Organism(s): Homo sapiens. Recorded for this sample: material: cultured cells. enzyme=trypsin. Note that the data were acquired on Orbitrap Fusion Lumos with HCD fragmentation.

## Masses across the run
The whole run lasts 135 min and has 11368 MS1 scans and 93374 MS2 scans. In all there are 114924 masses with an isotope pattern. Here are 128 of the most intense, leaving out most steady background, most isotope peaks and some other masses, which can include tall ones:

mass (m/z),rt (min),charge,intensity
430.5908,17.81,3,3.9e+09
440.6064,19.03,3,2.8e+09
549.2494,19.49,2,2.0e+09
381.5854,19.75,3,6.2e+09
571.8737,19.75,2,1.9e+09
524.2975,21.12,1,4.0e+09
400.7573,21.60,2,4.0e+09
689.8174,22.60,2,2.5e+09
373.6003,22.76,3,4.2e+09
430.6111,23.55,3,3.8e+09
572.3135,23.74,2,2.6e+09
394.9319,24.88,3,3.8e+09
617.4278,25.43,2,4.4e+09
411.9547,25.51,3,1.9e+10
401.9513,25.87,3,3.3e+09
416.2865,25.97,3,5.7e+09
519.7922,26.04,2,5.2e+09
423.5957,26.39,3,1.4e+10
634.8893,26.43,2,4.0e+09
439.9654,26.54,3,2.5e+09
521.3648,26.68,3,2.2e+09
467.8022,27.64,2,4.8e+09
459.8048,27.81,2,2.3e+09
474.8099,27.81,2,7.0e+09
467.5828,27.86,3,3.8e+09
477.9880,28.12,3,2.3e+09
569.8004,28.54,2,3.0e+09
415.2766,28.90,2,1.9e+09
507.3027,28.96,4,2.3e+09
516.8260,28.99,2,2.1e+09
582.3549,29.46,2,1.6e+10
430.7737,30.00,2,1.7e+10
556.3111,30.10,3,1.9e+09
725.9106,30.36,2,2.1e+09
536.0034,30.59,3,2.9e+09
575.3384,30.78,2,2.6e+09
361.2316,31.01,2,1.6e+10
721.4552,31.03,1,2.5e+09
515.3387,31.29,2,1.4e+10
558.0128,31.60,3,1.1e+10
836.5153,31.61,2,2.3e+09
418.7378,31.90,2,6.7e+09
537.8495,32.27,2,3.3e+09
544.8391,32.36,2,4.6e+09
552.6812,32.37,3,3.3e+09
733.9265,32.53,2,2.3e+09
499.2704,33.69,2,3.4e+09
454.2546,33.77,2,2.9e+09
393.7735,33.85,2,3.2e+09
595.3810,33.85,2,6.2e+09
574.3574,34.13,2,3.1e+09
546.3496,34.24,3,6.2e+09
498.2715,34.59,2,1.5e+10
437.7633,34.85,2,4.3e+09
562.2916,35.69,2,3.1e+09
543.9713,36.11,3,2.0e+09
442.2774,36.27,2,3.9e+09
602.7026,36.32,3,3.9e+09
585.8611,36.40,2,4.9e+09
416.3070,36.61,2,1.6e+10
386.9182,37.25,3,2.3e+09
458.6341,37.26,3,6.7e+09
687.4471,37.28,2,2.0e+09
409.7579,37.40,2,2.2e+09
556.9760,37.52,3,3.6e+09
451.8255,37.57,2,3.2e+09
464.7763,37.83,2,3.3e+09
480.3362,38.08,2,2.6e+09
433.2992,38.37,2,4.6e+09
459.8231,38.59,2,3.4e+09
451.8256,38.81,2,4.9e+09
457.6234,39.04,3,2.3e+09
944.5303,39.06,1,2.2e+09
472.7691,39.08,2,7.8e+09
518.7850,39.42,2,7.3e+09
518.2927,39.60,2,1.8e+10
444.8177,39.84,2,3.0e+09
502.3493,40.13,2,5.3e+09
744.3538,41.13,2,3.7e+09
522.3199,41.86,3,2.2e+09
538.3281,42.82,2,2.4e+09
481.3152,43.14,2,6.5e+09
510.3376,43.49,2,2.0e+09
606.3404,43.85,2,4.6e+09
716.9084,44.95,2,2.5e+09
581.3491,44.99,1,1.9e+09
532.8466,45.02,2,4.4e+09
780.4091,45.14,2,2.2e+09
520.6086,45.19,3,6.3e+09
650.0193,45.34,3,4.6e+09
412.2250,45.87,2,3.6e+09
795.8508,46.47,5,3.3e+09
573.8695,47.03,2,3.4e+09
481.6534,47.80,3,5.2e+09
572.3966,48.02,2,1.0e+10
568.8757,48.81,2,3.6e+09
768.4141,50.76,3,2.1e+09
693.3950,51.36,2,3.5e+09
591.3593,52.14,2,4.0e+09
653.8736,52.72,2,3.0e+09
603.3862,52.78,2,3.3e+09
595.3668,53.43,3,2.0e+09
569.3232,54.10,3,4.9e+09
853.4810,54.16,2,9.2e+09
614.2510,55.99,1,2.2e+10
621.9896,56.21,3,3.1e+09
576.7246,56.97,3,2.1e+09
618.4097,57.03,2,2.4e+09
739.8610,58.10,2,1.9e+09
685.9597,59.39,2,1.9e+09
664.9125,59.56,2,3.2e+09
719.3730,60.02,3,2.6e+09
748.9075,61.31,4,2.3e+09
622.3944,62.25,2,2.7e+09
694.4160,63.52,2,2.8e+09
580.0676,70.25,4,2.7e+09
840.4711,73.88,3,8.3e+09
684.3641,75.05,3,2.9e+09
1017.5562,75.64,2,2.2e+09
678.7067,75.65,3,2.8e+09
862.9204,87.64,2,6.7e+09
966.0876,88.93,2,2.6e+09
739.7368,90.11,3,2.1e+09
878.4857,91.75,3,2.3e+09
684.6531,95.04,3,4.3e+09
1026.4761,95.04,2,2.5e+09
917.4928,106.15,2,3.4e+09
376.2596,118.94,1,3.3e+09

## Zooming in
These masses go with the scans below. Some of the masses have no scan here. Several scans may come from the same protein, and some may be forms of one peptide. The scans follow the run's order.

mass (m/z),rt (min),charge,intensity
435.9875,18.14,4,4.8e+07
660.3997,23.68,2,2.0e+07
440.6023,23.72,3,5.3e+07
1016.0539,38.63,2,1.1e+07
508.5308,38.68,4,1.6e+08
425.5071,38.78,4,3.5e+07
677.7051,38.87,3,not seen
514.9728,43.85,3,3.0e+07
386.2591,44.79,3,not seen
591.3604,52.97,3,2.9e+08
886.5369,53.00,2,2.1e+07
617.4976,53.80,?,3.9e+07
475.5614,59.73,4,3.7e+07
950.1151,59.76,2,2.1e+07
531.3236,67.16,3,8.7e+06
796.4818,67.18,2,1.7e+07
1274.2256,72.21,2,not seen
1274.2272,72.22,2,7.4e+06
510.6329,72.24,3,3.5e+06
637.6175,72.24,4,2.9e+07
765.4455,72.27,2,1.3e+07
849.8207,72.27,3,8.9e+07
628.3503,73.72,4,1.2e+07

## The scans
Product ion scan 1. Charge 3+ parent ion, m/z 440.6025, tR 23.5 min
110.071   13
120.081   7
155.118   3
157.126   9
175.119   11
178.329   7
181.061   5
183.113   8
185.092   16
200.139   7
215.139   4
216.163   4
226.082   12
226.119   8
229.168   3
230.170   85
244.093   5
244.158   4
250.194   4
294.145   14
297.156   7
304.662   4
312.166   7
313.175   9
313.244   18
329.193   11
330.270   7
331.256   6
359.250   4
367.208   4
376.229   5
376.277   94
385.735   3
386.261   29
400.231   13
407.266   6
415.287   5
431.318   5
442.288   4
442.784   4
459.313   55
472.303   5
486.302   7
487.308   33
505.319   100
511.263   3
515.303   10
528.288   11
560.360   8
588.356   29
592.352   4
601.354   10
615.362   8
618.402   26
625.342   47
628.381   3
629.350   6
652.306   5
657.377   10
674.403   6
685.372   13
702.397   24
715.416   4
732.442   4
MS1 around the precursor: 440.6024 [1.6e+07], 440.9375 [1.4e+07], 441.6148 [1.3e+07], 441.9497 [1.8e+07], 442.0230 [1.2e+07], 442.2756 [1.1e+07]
Annotation:
376.28	y1 +K[+229.1629]
505.32	y2 +E
618.40	y3 +L
732.44	y4 +N
459.31	b2 +TK[+229.1629]
588.36	b3 +E
702.40	b4 +N
359.25	y1-17
487.31	y2-18
244.16	y2-18^2+
715.42	y4-17
442.29	b2-17
685.37	b4-17
431.32	a2
560.36	a3
674.40	a4
226.08	internal EN-18
244.09	internal EN
601.35	internal K[+229.1629]EN
230.17	whole tag
Possible peptides:
* TK[+229.1629]ENLEK[+229.1629] (confidence 0.98)

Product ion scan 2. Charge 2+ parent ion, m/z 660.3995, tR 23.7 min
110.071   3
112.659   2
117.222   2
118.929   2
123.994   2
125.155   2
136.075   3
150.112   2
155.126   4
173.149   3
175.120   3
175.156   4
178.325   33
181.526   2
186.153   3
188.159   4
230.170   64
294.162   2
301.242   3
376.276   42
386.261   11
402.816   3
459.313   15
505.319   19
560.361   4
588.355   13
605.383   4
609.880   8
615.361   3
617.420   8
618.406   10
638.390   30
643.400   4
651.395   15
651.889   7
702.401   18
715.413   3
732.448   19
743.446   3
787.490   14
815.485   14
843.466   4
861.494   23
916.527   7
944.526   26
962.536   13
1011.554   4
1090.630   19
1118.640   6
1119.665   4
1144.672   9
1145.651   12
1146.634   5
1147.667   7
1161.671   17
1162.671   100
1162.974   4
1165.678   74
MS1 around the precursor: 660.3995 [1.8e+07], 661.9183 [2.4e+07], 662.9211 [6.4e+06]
Same neutral mass as scan 1, in a different charge state and at about the same time. The peaks in common include scan 1's b2, b3, b4, y1, y2, y3 and y4.
Annotation:
376.28	y1 +K[+229.1629]
505.32	y2 +E
618.41	y3 +L
732.45	y4 +N
861.49	y5 +E
609.88	y6^2+ +K[+229.1629]
459.31	b2 +TK[+229.1629]
588.36	b3 +E
702.40	b4 +N
815.49	b5 +L
944.53	b6 +E
715.41	y4-17
843.47	y5-18
560.36	a3
787.49	a5
916.53	a6
651.40	precursor-18^2+
651.89	precursor-17^2+
230.17	whole tag
Possible peptides:
* TK[+229.1629]ENLEK[+229.1629] (confidence 0.99)

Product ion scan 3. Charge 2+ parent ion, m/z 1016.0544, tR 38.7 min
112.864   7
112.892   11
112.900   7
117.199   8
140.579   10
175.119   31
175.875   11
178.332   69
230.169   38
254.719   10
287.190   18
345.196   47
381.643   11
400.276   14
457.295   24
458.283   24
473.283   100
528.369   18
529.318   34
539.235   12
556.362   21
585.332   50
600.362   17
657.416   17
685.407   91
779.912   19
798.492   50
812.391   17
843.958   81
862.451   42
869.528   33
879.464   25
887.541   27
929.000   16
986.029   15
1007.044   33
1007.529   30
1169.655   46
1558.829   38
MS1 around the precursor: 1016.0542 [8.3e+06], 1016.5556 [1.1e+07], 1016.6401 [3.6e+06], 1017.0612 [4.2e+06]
Annotation:
175.12	y1 +R
473.28	y4 +QAV
812.39	y7 +SHD
1169.66	y8 +K[+229.1629]
585.33	y8^2+
345.20	b1 +[+229.1629]-D
458.28	b2 +L
529.32	b3 +A
600.36	b4 +A
862.45	b6 +FD
1558.83	b10
779.91	b10^2+
879.46	b12^2+ +QA
929.00	b13^2+ +V
1007.04	precursor-18^2+
1007.53	precursor-17^2+
230.17	whole tag
Possible peptides:
* [+229.1629]-DLAAFDK[+229.1629]SHDQAVR (confidence 0.99)

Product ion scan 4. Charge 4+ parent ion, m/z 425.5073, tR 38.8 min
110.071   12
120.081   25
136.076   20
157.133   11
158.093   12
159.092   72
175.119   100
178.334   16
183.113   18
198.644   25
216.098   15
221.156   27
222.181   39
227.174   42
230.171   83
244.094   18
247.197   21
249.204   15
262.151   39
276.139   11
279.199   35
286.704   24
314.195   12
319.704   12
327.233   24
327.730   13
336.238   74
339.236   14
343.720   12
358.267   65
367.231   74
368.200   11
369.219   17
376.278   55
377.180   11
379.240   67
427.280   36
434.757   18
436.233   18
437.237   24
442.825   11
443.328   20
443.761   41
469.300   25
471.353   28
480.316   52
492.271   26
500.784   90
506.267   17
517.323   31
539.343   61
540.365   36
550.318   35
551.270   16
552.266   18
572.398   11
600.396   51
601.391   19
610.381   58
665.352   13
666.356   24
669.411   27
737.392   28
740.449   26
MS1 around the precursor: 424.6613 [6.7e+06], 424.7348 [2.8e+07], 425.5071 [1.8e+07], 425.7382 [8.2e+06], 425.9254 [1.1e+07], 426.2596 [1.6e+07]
Annotation:
175.12	y1 +R
279.20	y4^2+ +LLR
343.72	y5^2+ +E
379.24	y6^2+ +A
443.76	y7^2+ +E
500.78	y8^2+ +N
550.32	y9^2+ +V
358.27	b1 +[+229.1629]-K
471.35	b2 +L
600.40	b3 +E
158.09	y1-17
314.20	y2-17
427.28	y3-17
540.37	y4-17
669.41	y5-17
740.45	y6-17
434.76	y7-18^2+
492.27	y8-17^2+
227.17	b2-18^2+
572.40	a3
230.17	whole tag
Possible peptides:
* [+229.1629]-KLEVNEAELLRR (confidence 0.85)
* K[+229.1629]LEVNEAELLRR (confidence 0.15)
The site of the modification is ambiguous.

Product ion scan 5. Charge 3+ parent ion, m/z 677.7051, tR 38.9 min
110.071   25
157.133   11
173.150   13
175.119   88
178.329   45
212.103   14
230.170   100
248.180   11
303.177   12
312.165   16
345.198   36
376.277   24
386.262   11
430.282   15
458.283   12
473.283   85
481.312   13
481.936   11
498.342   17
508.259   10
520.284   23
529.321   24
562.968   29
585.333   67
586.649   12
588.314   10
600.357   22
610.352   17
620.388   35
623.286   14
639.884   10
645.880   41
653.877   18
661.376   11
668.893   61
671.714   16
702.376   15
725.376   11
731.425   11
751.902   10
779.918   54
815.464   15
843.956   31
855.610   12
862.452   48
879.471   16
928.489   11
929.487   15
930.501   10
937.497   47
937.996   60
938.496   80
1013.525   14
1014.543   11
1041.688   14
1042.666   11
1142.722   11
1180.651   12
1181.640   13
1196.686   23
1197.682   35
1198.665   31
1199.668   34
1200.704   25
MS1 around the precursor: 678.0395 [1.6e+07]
The same neutral mass as scan 3, in a different charge state and at about the same time. Recurring here: scan 3's b3, b4, b6, b10^2+, b12^2+, y1, y4 and y8^2+.
Annotation:
175.12	y1 +R
473.28	y4 +QAV
588.31	y5 +D
725.38	y6 +H
585.33	y8^2+ +K[+229.1629]S
751.90	y11^2+ +AFD
345.20	b1 +[+229.1629]-D
458.28	b2 +L
529.32	b3 +A
600.36	b4 +A
862.45	b6 +FD
610.35	b7^2+ +K[+229.1629]
653.88	b8^2+ +S
779.92	b10^2+ +HD
843.96	b11^2+ +Q
879.47	b12^2+ +A
430.28	a2
671.71	precursor-18^3+
110.07	imm H
230.17	whole tag
Possible peptides:
* [+229.1629]-DLAAFDK[+229.1629]SHDQAVR (confidence 0.99)

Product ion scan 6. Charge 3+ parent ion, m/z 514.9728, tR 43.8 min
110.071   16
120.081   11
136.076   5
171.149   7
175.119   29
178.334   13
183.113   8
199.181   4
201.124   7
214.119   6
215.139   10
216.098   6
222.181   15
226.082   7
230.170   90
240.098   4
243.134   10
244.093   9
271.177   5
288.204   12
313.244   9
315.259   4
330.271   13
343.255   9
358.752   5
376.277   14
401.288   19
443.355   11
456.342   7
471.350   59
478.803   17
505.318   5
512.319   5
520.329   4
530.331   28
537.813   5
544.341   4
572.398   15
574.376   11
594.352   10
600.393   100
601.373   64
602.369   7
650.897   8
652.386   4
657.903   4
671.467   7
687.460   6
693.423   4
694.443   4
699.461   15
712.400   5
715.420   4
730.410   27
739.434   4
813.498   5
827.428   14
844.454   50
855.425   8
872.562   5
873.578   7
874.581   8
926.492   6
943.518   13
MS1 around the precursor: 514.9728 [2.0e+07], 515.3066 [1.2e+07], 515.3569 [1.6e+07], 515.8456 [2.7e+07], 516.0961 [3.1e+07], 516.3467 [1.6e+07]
Compared with scan 4, this peptide measures about 156.10 Da lighter. Recurring here: that scan's b2, b3 and y1.
Annotation:
175.12	y1 +R
288.20	y2 +L
401.29	y3 +L
530.33	y4 +E
601.37	y5 +A
730.41	y6 +E
844.45	y7 +N
943.52	y8 +V
471.35	b2 +K[+229.1629]L
600.39	b3 +E
699.46	b4 +V
813.50	b5 +N
271.18	y2-17
512.32	y4-18
712.40	y6-18
827.43	y7-17
926.49	y8-17
330.27	a1
443.36	a2
572.40	a3
671.47	a4
214.12	internal VN
215.14	internal LE-28
216.10	internal NE-28
226.08	internal NE-18
243.13	internal LE
244.09	internal NE
230.17	whole tag
Possible peptides:
* K[+229.1629]LEVNEAELLR (confidence 0.98)

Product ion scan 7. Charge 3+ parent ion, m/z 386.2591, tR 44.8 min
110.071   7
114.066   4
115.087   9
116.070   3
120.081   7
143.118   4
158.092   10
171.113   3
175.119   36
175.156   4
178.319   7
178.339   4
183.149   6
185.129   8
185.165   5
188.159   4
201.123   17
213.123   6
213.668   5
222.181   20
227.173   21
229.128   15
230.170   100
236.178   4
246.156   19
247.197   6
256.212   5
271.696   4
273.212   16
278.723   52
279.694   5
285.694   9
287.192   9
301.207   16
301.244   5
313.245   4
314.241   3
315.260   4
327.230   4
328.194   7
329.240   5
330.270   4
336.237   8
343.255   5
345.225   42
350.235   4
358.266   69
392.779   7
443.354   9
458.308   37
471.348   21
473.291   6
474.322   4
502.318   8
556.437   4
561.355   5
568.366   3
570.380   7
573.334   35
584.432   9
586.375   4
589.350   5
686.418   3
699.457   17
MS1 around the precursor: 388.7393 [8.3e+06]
Annotation:
175.12	y1 +R
246.16	y2 +A
345.23	y3 +V
458.31	y4 +I
573.33	y5 +D
686.42	y6 +L
471.35	b2 +K[+229.1629]L
236.18	b2^2+
584.43	b3 +L
699.46	b4 +D
350.24	b4^2+
158.09	y1-17
229.13	y2-17
328.19	y3-17
227.17	b2-18^2+
330.27	a1
443.35	a2
556.44	a3
230.17	whole tag
Possible peptides:
* K[+229.1629]LLDIVAR (confidence 0.50)
* [+229.1629]-KLLDIVAR (confidence 0.40)
The site of the modification is ambiguous.

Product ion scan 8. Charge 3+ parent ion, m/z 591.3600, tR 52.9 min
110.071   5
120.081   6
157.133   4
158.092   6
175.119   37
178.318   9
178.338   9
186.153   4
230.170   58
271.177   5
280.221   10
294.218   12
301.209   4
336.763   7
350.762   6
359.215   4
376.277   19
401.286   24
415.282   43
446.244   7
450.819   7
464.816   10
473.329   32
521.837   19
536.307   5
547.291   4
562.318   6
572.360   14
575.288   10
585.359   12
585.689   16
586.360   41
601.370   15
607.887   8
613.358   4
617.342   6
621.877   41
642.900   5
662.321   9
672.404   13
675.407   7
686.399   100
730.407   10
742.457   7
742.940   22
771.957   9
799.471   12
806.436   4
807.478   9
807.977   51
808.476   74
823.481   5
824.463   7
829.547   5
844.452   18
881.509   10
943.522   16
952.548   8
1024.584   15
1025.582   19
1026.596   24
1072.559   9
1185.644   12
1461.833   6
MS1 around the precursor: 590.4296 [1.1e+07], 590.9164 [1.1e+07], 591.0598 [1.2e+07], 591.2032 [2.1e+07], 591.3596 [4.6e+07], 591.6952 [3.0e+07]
Relative to scan 6, this peptide measures about 229.16 Da heavier. The peaks in common include scan 6's y1, y3, y5, y6, y7 and y8. Moved by the same mass: scan 6's b3 to 829.55.
Annotation:
175.12	y1 +R
401.29	y3 +LL
601.37	y5 +AE
730.41	y6 +E
844.45	y7 +N
943.52	y8 +V
1072.56	y9 +E
1185.64	y10 +L
294.22	b1^2+ +[+229.1629]-K[+229.1629]
350.76	b2^2+ +L
829.55	b3 +E
415.28	b3^2+
464.82	b4^2+ +V
521.84	b5^2+ +N
586.36	b6^2+ +E
621.88	b7^2+ +A
686.40	b8^2+ +E
742.94	b9^2+ +L
158.09	y1-17
271.18	y2-17
613.36	b7-17^2+
585.36	precursor-18^3+
585.69	precursor-17^3+
230.17	whole tag
Possible peptides:
* [+229.1629]-K[+229.1629]LEVNEAELLR (confidence 0.99)

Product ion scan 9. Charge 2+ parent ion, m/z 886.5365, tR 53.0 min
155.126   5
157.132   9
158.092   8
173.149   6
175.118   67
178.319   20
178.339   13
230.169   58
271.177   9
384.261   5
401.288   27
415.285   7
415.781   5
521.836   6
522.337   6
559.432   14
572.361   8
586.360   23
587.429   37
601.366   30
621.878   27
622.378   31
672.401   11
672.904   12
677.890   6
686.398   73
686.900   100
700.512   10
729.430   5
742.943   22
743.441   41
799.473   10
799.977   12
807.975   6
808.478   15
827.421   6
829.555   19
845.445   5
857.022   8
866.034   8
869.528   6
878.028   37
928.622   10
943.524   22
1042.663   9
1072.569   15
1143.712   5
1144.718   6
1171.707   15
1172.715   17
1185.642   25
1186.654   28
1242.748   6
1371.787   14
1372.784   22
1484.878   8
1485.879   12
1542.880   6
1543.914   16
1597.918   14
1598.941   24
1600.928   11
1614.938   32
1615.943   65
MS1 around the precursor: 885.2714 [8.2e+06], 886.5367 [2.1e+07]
The same neutral mass as scan 8, in a different charge state and at about the same time. Shared peaks include that scan's b8^2+, b9^2+, y1, y3, y5, y8, y9 and y10.
Annotation:
175.12	y1 +R
401.29	y3 +LL
601.37	y5 +AE
943.52	y8 +VNE
1072.57	y9 +E
1185.64	y10 +L
587.43	b1 +[+229.1629]-K[+229.1629]
700.51	b2 +L
829.56	b3 +E
928.62	b4 +V
1042.66	b5 +N
521.84	b5^2+
1171.71	b6 +E
586.36	b6^2+
1242.75	b7 +A
621.88	b7^2+
1371.79	b8 +E
686.40	b8^2+
1484.88	b9 +L
742.94	b9^2+
799.47	b10^2+ +L
158.09	y1-17
271.18	y2-17
384.26	y3-17
827.42	y7-17
677.89	b8-17^2+
559.43	a1
1143.71	a6
878.03	precursor-17^2+
230.17	whole tag
522.34	b5^2+ isotope
622.38	b7^2+ isotope
686.90	b8^2+ isotope
799.98	b10^2+ isotope
1144.72	a6 isotope
1172.72	b6 isotope
1186.65	y10 isotope
1372.78	b8 isotope
1485.88	b9 isotope
Possible peptides:
* [+229.1629]-K[+229.1629]LEVNEAELLR (confidence 0.99)

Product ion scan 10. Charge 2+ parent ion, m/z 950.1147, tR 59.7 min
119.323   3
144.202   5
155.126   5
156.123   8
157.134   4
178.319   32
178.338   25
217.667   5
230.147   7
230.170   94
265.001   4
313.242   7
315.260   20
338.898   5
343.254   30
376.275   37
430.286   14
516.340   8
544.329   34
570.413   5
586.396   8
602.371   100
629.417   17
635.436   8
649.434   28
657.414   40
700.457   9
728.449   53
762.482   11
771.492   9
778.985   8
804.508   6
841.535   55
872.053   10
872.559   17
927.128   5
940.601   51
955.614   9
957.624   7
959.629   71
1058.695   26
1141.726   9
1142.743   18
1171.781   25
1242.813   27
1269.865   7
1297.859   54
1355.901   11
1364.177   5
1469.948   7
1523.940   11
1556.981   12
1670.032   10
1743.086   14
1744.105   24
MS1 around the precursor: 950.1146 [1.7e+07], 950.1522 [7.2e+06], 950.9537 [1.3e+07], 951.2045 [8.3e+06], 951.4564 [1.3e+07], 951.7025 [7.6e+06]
Annotation:
376.28	y1 +K[+229.1629]
602.37	y3 +PE
959.63	y4 +K[+229.1629]
1058.70	y5 +V
1171.78	y6 +L
586.40	y6^2+
1242.81	y7 +A
1355.90	y8 +L
1469.95	y9 +N
1556.98	y10 +S
778.99	y10^2+
343.25	b1 +[+229.1629]-L
430.29	b2 +S
544.33	b3 +N
657.41	b4 +L
728.45	b5 +A
841.54	b6 +L
940.60	b7 +V
1297.86	b8 +K[+229.1629]
649.43	b8^2+
762.48	b10^2+ +PE
315.26	a1
516.34	a3
629.42	a4
700.46	a5
1269.87	a8
230.17	whole tag
Possible peptides:
* [+229.1629]-LSNLALVK[+229.1629]PEK[+229.1629] (confidence 0.99)

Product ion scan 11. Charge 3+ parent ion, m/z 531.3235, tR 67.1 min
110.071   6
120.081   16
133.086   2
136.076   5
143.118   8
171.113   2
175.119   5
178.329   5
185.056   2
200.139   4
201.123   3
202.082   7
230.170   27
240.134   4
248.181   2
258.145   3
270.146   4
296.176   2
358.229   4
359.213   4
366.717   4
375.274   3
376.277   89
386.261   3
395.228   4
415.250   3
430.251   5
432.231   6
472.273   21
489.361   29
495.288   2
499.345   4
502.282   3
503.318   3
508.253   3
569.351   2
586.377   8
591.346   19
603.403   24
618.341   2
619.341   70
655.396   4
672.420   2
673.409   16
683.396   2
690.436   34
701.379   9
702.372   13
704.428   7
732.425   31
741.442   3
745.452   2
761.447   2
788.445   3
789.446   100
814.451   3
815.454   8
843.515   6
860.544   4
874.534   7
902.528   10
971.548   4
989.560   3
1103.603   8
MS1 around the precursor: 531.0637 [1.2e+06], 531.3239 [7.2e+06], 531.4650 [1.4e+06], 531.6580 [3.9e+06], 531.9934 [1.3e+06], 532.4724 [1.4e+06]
Annotation:
376.28	y1 +K[+229.1629]
489.36	y2 +I
603.40	y3 +N
690.44	y4 +S
860.54	y6 +GL
358.23	b1 +[+229.1629]-Q
415.25	b2 +G
472.27	b3 +G
619.34	b4 +F
732.43	b5 +L
789.45	b6 +G
902.53	b7 +L
989.56	b8 +S
1103.60	b9 +N
586.38	y3-17
672.42	y4-18
673.41	y4-17
843.52	y6-17
971.55	b8-18
591.35	a4
704.43	a5
761.45	a6
874.53	a7
143.12	internal LG-28
171.11	internal LG
201.12	internal LS
202.08	internal SN
240.13	internal GLS-18
258.15	internal GLS
120.08	imm F
230.17	whole tag
Possible peptides:
* [+229.1629]-QGGFLGLSNIK[+229.1629] (confidence 0.99)

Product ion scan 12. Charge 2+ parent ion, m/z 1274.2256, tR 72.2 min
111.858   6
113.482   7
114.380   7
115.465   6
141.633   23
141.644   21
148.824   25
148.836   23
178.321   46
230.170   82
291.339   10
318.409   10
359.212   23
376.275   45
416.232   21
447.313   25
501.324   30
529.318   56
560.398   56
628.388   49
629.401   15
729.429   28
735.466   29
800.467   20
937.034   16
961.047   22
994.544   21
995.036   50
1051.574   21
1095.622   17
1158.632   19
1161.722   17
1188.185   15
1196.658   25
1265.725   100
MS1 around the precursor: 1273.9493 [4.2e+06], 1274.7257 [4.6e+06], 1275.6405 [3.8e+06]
Annotation:
376.28	y1 +K[+229.1629]
447.31	y2 +A
560.40	y3 +I
1161.72	y6 +K[+229.1629]ED
359.21	b1 +[+229.1629]-E
416.23	b2 +G
529.32	b3 +I
628.39	b4 +V
729.43	b5 +T
800.47	b6 +A
1158.63	b9 +TEQ
994.54	b14^2+
501.32	a3
1265.73	precursor-17^2+
230.17	whole tag
Possible peptides:
* [+229.1629]-EGIVTATEQEVK[+229.1629]EDIAK[+229.1629] (confidence 0.99)

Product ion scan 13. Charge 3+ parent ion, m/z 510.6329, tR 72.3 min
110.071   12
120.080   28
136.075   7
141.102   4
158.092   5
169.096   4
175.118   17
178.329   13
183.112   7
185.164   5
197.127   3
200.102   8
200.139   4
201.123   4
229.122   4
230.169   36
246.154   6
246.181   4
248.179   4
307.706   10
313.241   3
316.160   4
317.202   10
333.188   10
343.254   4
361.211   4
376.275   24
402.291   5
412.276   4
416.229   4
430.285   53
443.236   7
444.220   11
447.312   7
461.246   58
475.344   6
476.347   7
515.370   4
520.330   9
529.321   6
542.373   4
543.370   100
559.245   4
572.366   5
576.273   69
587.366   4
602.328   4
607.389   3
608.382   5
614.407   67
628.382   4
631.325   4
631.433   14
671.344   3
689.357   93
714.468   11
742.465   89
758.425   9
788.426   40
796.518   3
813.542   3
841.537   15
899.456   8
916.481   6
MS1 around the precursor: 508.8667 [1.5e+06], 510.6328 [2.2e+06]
Annotation:
175.12	y1 +R
246.15	y2 +A
333.19	y3 +S
461.25	y4 +Q
576.27	y5 +D
689.36	y6 +L
788.43	y7 +V
916.48	y8 +Q
317.20	b1 +[+229.1629]-S
430.29	b2 +I
543.37	b3 +L
614.41	b4 +A
742.47	b5 +Q
841.54	b6 +V
158.09	y1-17
316.16	y3-17
443.24	y4-18
444.22	y4-17
559.25	y5-17
671.34	y6-18
899.46	y8-17
412.28	b2-18
402.29	a2
515.37	a3
714.47	a5
813.54	a6
200.10	internal AQ
230.17	whole tag
Possible peptides:
* [+229.1629]-SILAQVLDQSAR (confidence 0.99)

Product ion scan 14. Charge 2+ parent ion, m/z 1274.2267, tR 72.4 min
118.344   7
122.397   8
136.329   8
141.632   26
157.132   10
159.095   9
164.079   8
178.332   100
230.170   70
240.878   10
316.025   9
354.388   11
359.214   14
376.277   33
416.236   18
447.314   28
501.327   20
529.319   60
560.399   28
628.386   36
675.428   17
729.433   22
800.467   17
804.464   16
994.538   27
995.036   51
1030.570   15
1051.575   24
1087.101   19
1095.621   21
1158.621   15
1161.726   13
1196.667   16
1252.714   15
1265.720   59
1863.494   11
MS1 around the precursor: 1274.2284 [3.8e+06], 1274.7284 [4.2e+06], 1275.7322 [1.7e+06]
Same precursor as scan 12 and at about the same time. Shared peaks include that scan's b5, b6, b9, b14^2+, y1, y2, y3 and y6.
Annotation:
376.28	y1 +K[+229.1629]
447.31	y2 +A
560.40	y3 +I
675.43	y4 +D
804.46	y5 +E
1161.73	y6 +K[+229.1629]
359.21	b1 +[+229.1629]-E
416.24	b2 +G
529.32	b3 +I
628.39	b4 +V
729.43	b5 +T
800.47	b6 +A
1030.57	b8 +TE
1158.62	b9 +Q
994.54	b14^2+
501.33	a3
1265.72	precursor-17^2+
230.17	whole tag
995.04	b14^2+ isotope
Possible peptides:
* [+229.1629]-EGIVTATEQEVK[+229.1629]EDIAK[+229.1629] (confidence 0.99)

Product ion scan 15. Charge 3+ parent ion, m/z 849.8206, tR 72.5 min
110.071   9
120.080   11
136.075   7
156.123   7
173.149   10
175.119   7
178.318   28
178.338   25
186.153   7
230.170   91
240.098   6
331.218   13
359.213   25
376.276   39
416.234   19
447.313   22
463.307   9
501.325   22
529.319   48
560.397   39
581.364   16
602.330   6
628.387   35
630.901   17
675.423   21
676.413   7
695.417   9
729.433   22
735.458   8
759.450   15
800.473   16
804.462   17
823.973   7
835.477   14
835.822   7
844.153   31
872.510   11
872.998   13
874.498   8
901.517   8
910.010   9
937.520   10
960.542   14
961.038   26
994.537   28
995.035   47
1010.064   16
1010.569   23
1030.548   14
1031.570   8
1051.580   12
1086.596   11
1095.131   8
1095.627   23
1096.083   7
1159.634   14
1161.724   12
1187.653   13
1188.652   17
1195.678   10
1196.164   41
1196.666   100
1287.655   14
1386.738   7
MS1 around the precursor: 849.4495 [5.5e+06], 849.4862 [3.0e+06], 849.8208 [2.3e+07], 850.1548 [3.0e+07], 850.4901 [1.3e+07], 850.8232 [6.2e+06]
Same neutral mass as scan 14, in a different charge state and at about the same time. The peaks in common include scan 14's b8, b14^2+, y1, y2, y3, y4, y5 and y6.
Annotation:
376.28	y1 +K[+229.1629]
447.31	y2 +A
560.40	y3 +I
675.42	y4 +D
804.46	y5 +E
1161.72	y6 +K[+229.1629]
581.36	y6^2+
630.90	y7^2+ +V
695.42	y8^2+ +E
759.45	y9^2+ +Q
823.97	y10^2+ +E
874.50	y11^2+ +T
910.01	y12^2+ +A
960.54	y13^2+ +T
1010.06	y14^2+ +V
1095.13	y16^2+ +GI
359.21	b1 +[+229.1629]-E
416.23	b2 +G
529.32	b3 +I
628.39	b4 +V
729.43	b5 +T
800.47	b6 +A
901.52	b7 +T
1030.55	b8 +E
1287.66	b10 +QE
1386.74	b11 +V
872.51	b12^2+ +K[+229.1629]
994.54	b14^2+ +ED
1086.60	b16^2+ +IA
331.22	a1
501.33	a3
844.15	precursor-17^3+
230.17	whole tag
961.04	y13^2+ isotope
995.04	b14^2+ isotope
1010.57	y14^2+ isotope
Possible peptides:
* [+229.1629]-EGIVTATEQEVK[+229.1629]EDIAK[+229.1629] (confidence 0.99)

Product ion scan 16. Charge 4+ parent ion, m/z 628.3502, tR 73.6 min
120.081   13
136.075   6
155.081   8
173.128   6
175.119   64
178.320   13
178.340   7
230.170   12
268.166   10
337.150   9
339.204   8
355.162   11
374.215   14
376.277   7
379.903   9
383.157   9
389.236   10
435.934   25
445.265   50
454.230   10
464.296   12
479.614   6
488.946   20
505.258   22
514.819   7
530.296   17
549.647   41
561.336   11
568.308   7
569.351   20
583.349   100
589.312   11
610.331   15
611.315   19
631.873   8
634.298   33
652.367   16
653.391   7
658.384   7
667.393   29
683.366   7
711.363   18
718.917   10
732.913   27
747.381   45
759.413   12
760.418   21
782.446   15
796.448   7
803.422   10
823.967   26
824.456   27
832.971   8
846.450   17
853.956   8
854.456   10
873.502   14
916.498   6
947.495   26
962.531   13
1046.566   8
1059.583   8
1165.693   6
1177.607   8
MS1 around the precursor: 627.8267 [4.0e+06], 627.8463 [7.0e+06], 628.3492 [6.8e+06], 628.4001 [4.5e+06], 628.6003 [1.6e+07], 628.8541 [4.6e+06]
Annotation:
175.12	y1 +R
374.22	y4 +GAA
505.26	y5 +M
634.30	y6 +E
747.38	y7 +L
846.45	y8 +V
947.50	y9 +T
1046.57	y10 +V
1177.61	y11 +M
589.31	y11^2+
464.30	b6^2+
514.82	b7^2+ +T
1165.69	b8 +H
583.35	b8^2+
389.24	b8^3+
631.87	b9^2+ +P
667.39	b10^2+ +A
445.27	b10^3+
732.91	b11^2+ +M
488.95	b11^3+
782.45	b12^2+ +V
832.97	b13^2+ +T
658.38	b10-18^2+
823.97	b13-18^2+
824.46	b13-17^2+
873.50	b14-18^2+
230.17	whole tag
Possible peptides:
* [+229.1629]-VTLRLDTHPAMVTVLEMGAAR (confidence 0.99)

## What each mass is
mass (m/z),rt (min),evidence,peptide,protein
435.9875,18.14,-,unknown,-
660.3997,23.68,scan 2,TK[+229.1629]ENLEK[+229.1629],CAVIN1
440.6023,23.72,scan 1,TK[+229.1629]ENLEK[+229.1629],CAVIN1
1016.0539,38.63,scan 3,[+229.1629]-DLAAFDK[+229.1629]SHDQAVR,LTA4H
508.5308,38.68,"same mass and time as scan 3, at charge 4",[+229.1629]-DLAAFDK[+229.1629]SHDQAVR,LTA4H
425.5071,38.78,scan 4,[+229.1629]-KLEVNEAELLRR (site uncertain),CAVIN1
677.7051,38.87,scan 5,[+229.1629]-DLAAFDK[+229.1629]SHDQAVR,LTA4H
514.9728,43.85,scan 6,K[+229.1629]LEVNEAELLR,CAVIN1
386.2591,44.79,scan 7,K[+229.1629]LLDIVAR (site uncertain),TRAP1
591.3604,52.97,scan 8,[+229.1629]-K[+229.1629]LEVNEAELLR,CAVIN1
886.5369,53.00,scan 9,[+229.1629]-K[+229.1629]LEVNEAELLR,CAVIN1
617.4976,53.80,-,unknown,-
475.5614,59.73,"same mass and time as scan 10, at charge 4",[+229.1629]-LSNLALVK[+229.1629]PEK[+229.1629],PDCD5
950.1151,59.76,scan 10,[+229.1629]-LSNLALVK[+229.1629]PEK[+229.1629],PDCD5
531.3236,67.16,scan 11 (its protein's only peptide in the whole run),[+229.1629]-QGGFLGLSNIK[+229.1629],MUC1 (rests on one peptide)
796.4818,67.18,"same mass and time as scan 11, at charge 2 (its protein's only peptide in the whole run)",[+229.1629]-QGGFLGLSNIK[+229.1629],MUC1 (rests on one peptide)
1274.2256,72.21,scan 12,[+229.1629]-EGIVTATEQEVK[+229.1629]EDIAK[+229.1629],TRAP1
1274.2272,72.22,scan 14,[+229.1629]-EGIVTATEQEVK[+229.1629]EDIAK[+229.1629],TRAP1
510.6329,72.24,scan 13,[+229.1629]-SILAQVLDQSAR,PDCD5
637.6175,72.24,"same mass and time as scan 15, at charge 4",[+229.1629]-EGIVTATEQEVK[+229.1629]EDIAK[+229.1629],TRAP1
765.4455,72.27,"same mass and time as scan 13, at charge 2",[+229.1629]-SILAQVLDQSAR,PDCD5
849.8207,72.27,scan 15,[+229.1629]-EGIVTATEQEVK[+229.1629]EDIAK[+229.1629],TRAP1
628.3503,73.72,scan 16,[+229.1629]-VTLRLDTHPAMVTVLEMGAAR,TRAP1

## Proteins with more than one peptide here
- Scans 1, 2, 4, 6, 8 and 9: 3 peptides of Caveolae-associated protein 1 (CAVIN1, Q6NZI2). These scans cover residues 137-148 and 259-265 of its 390 residues.
- Scans 7, 12, 14, 15 and 16: 3 peptides of Heat shock protein 75 kDa, mitochondrial (TRAP1, Q12931). These scans cover residues 96-103, 450-466 and 599-619 of its 704 residues.
- Scans 10 and 13: 2 peptides of Programmed cell death protein 5 (PDCD5, O14737). These scans cover residues 42-53 and 56-66 of its 125 residues.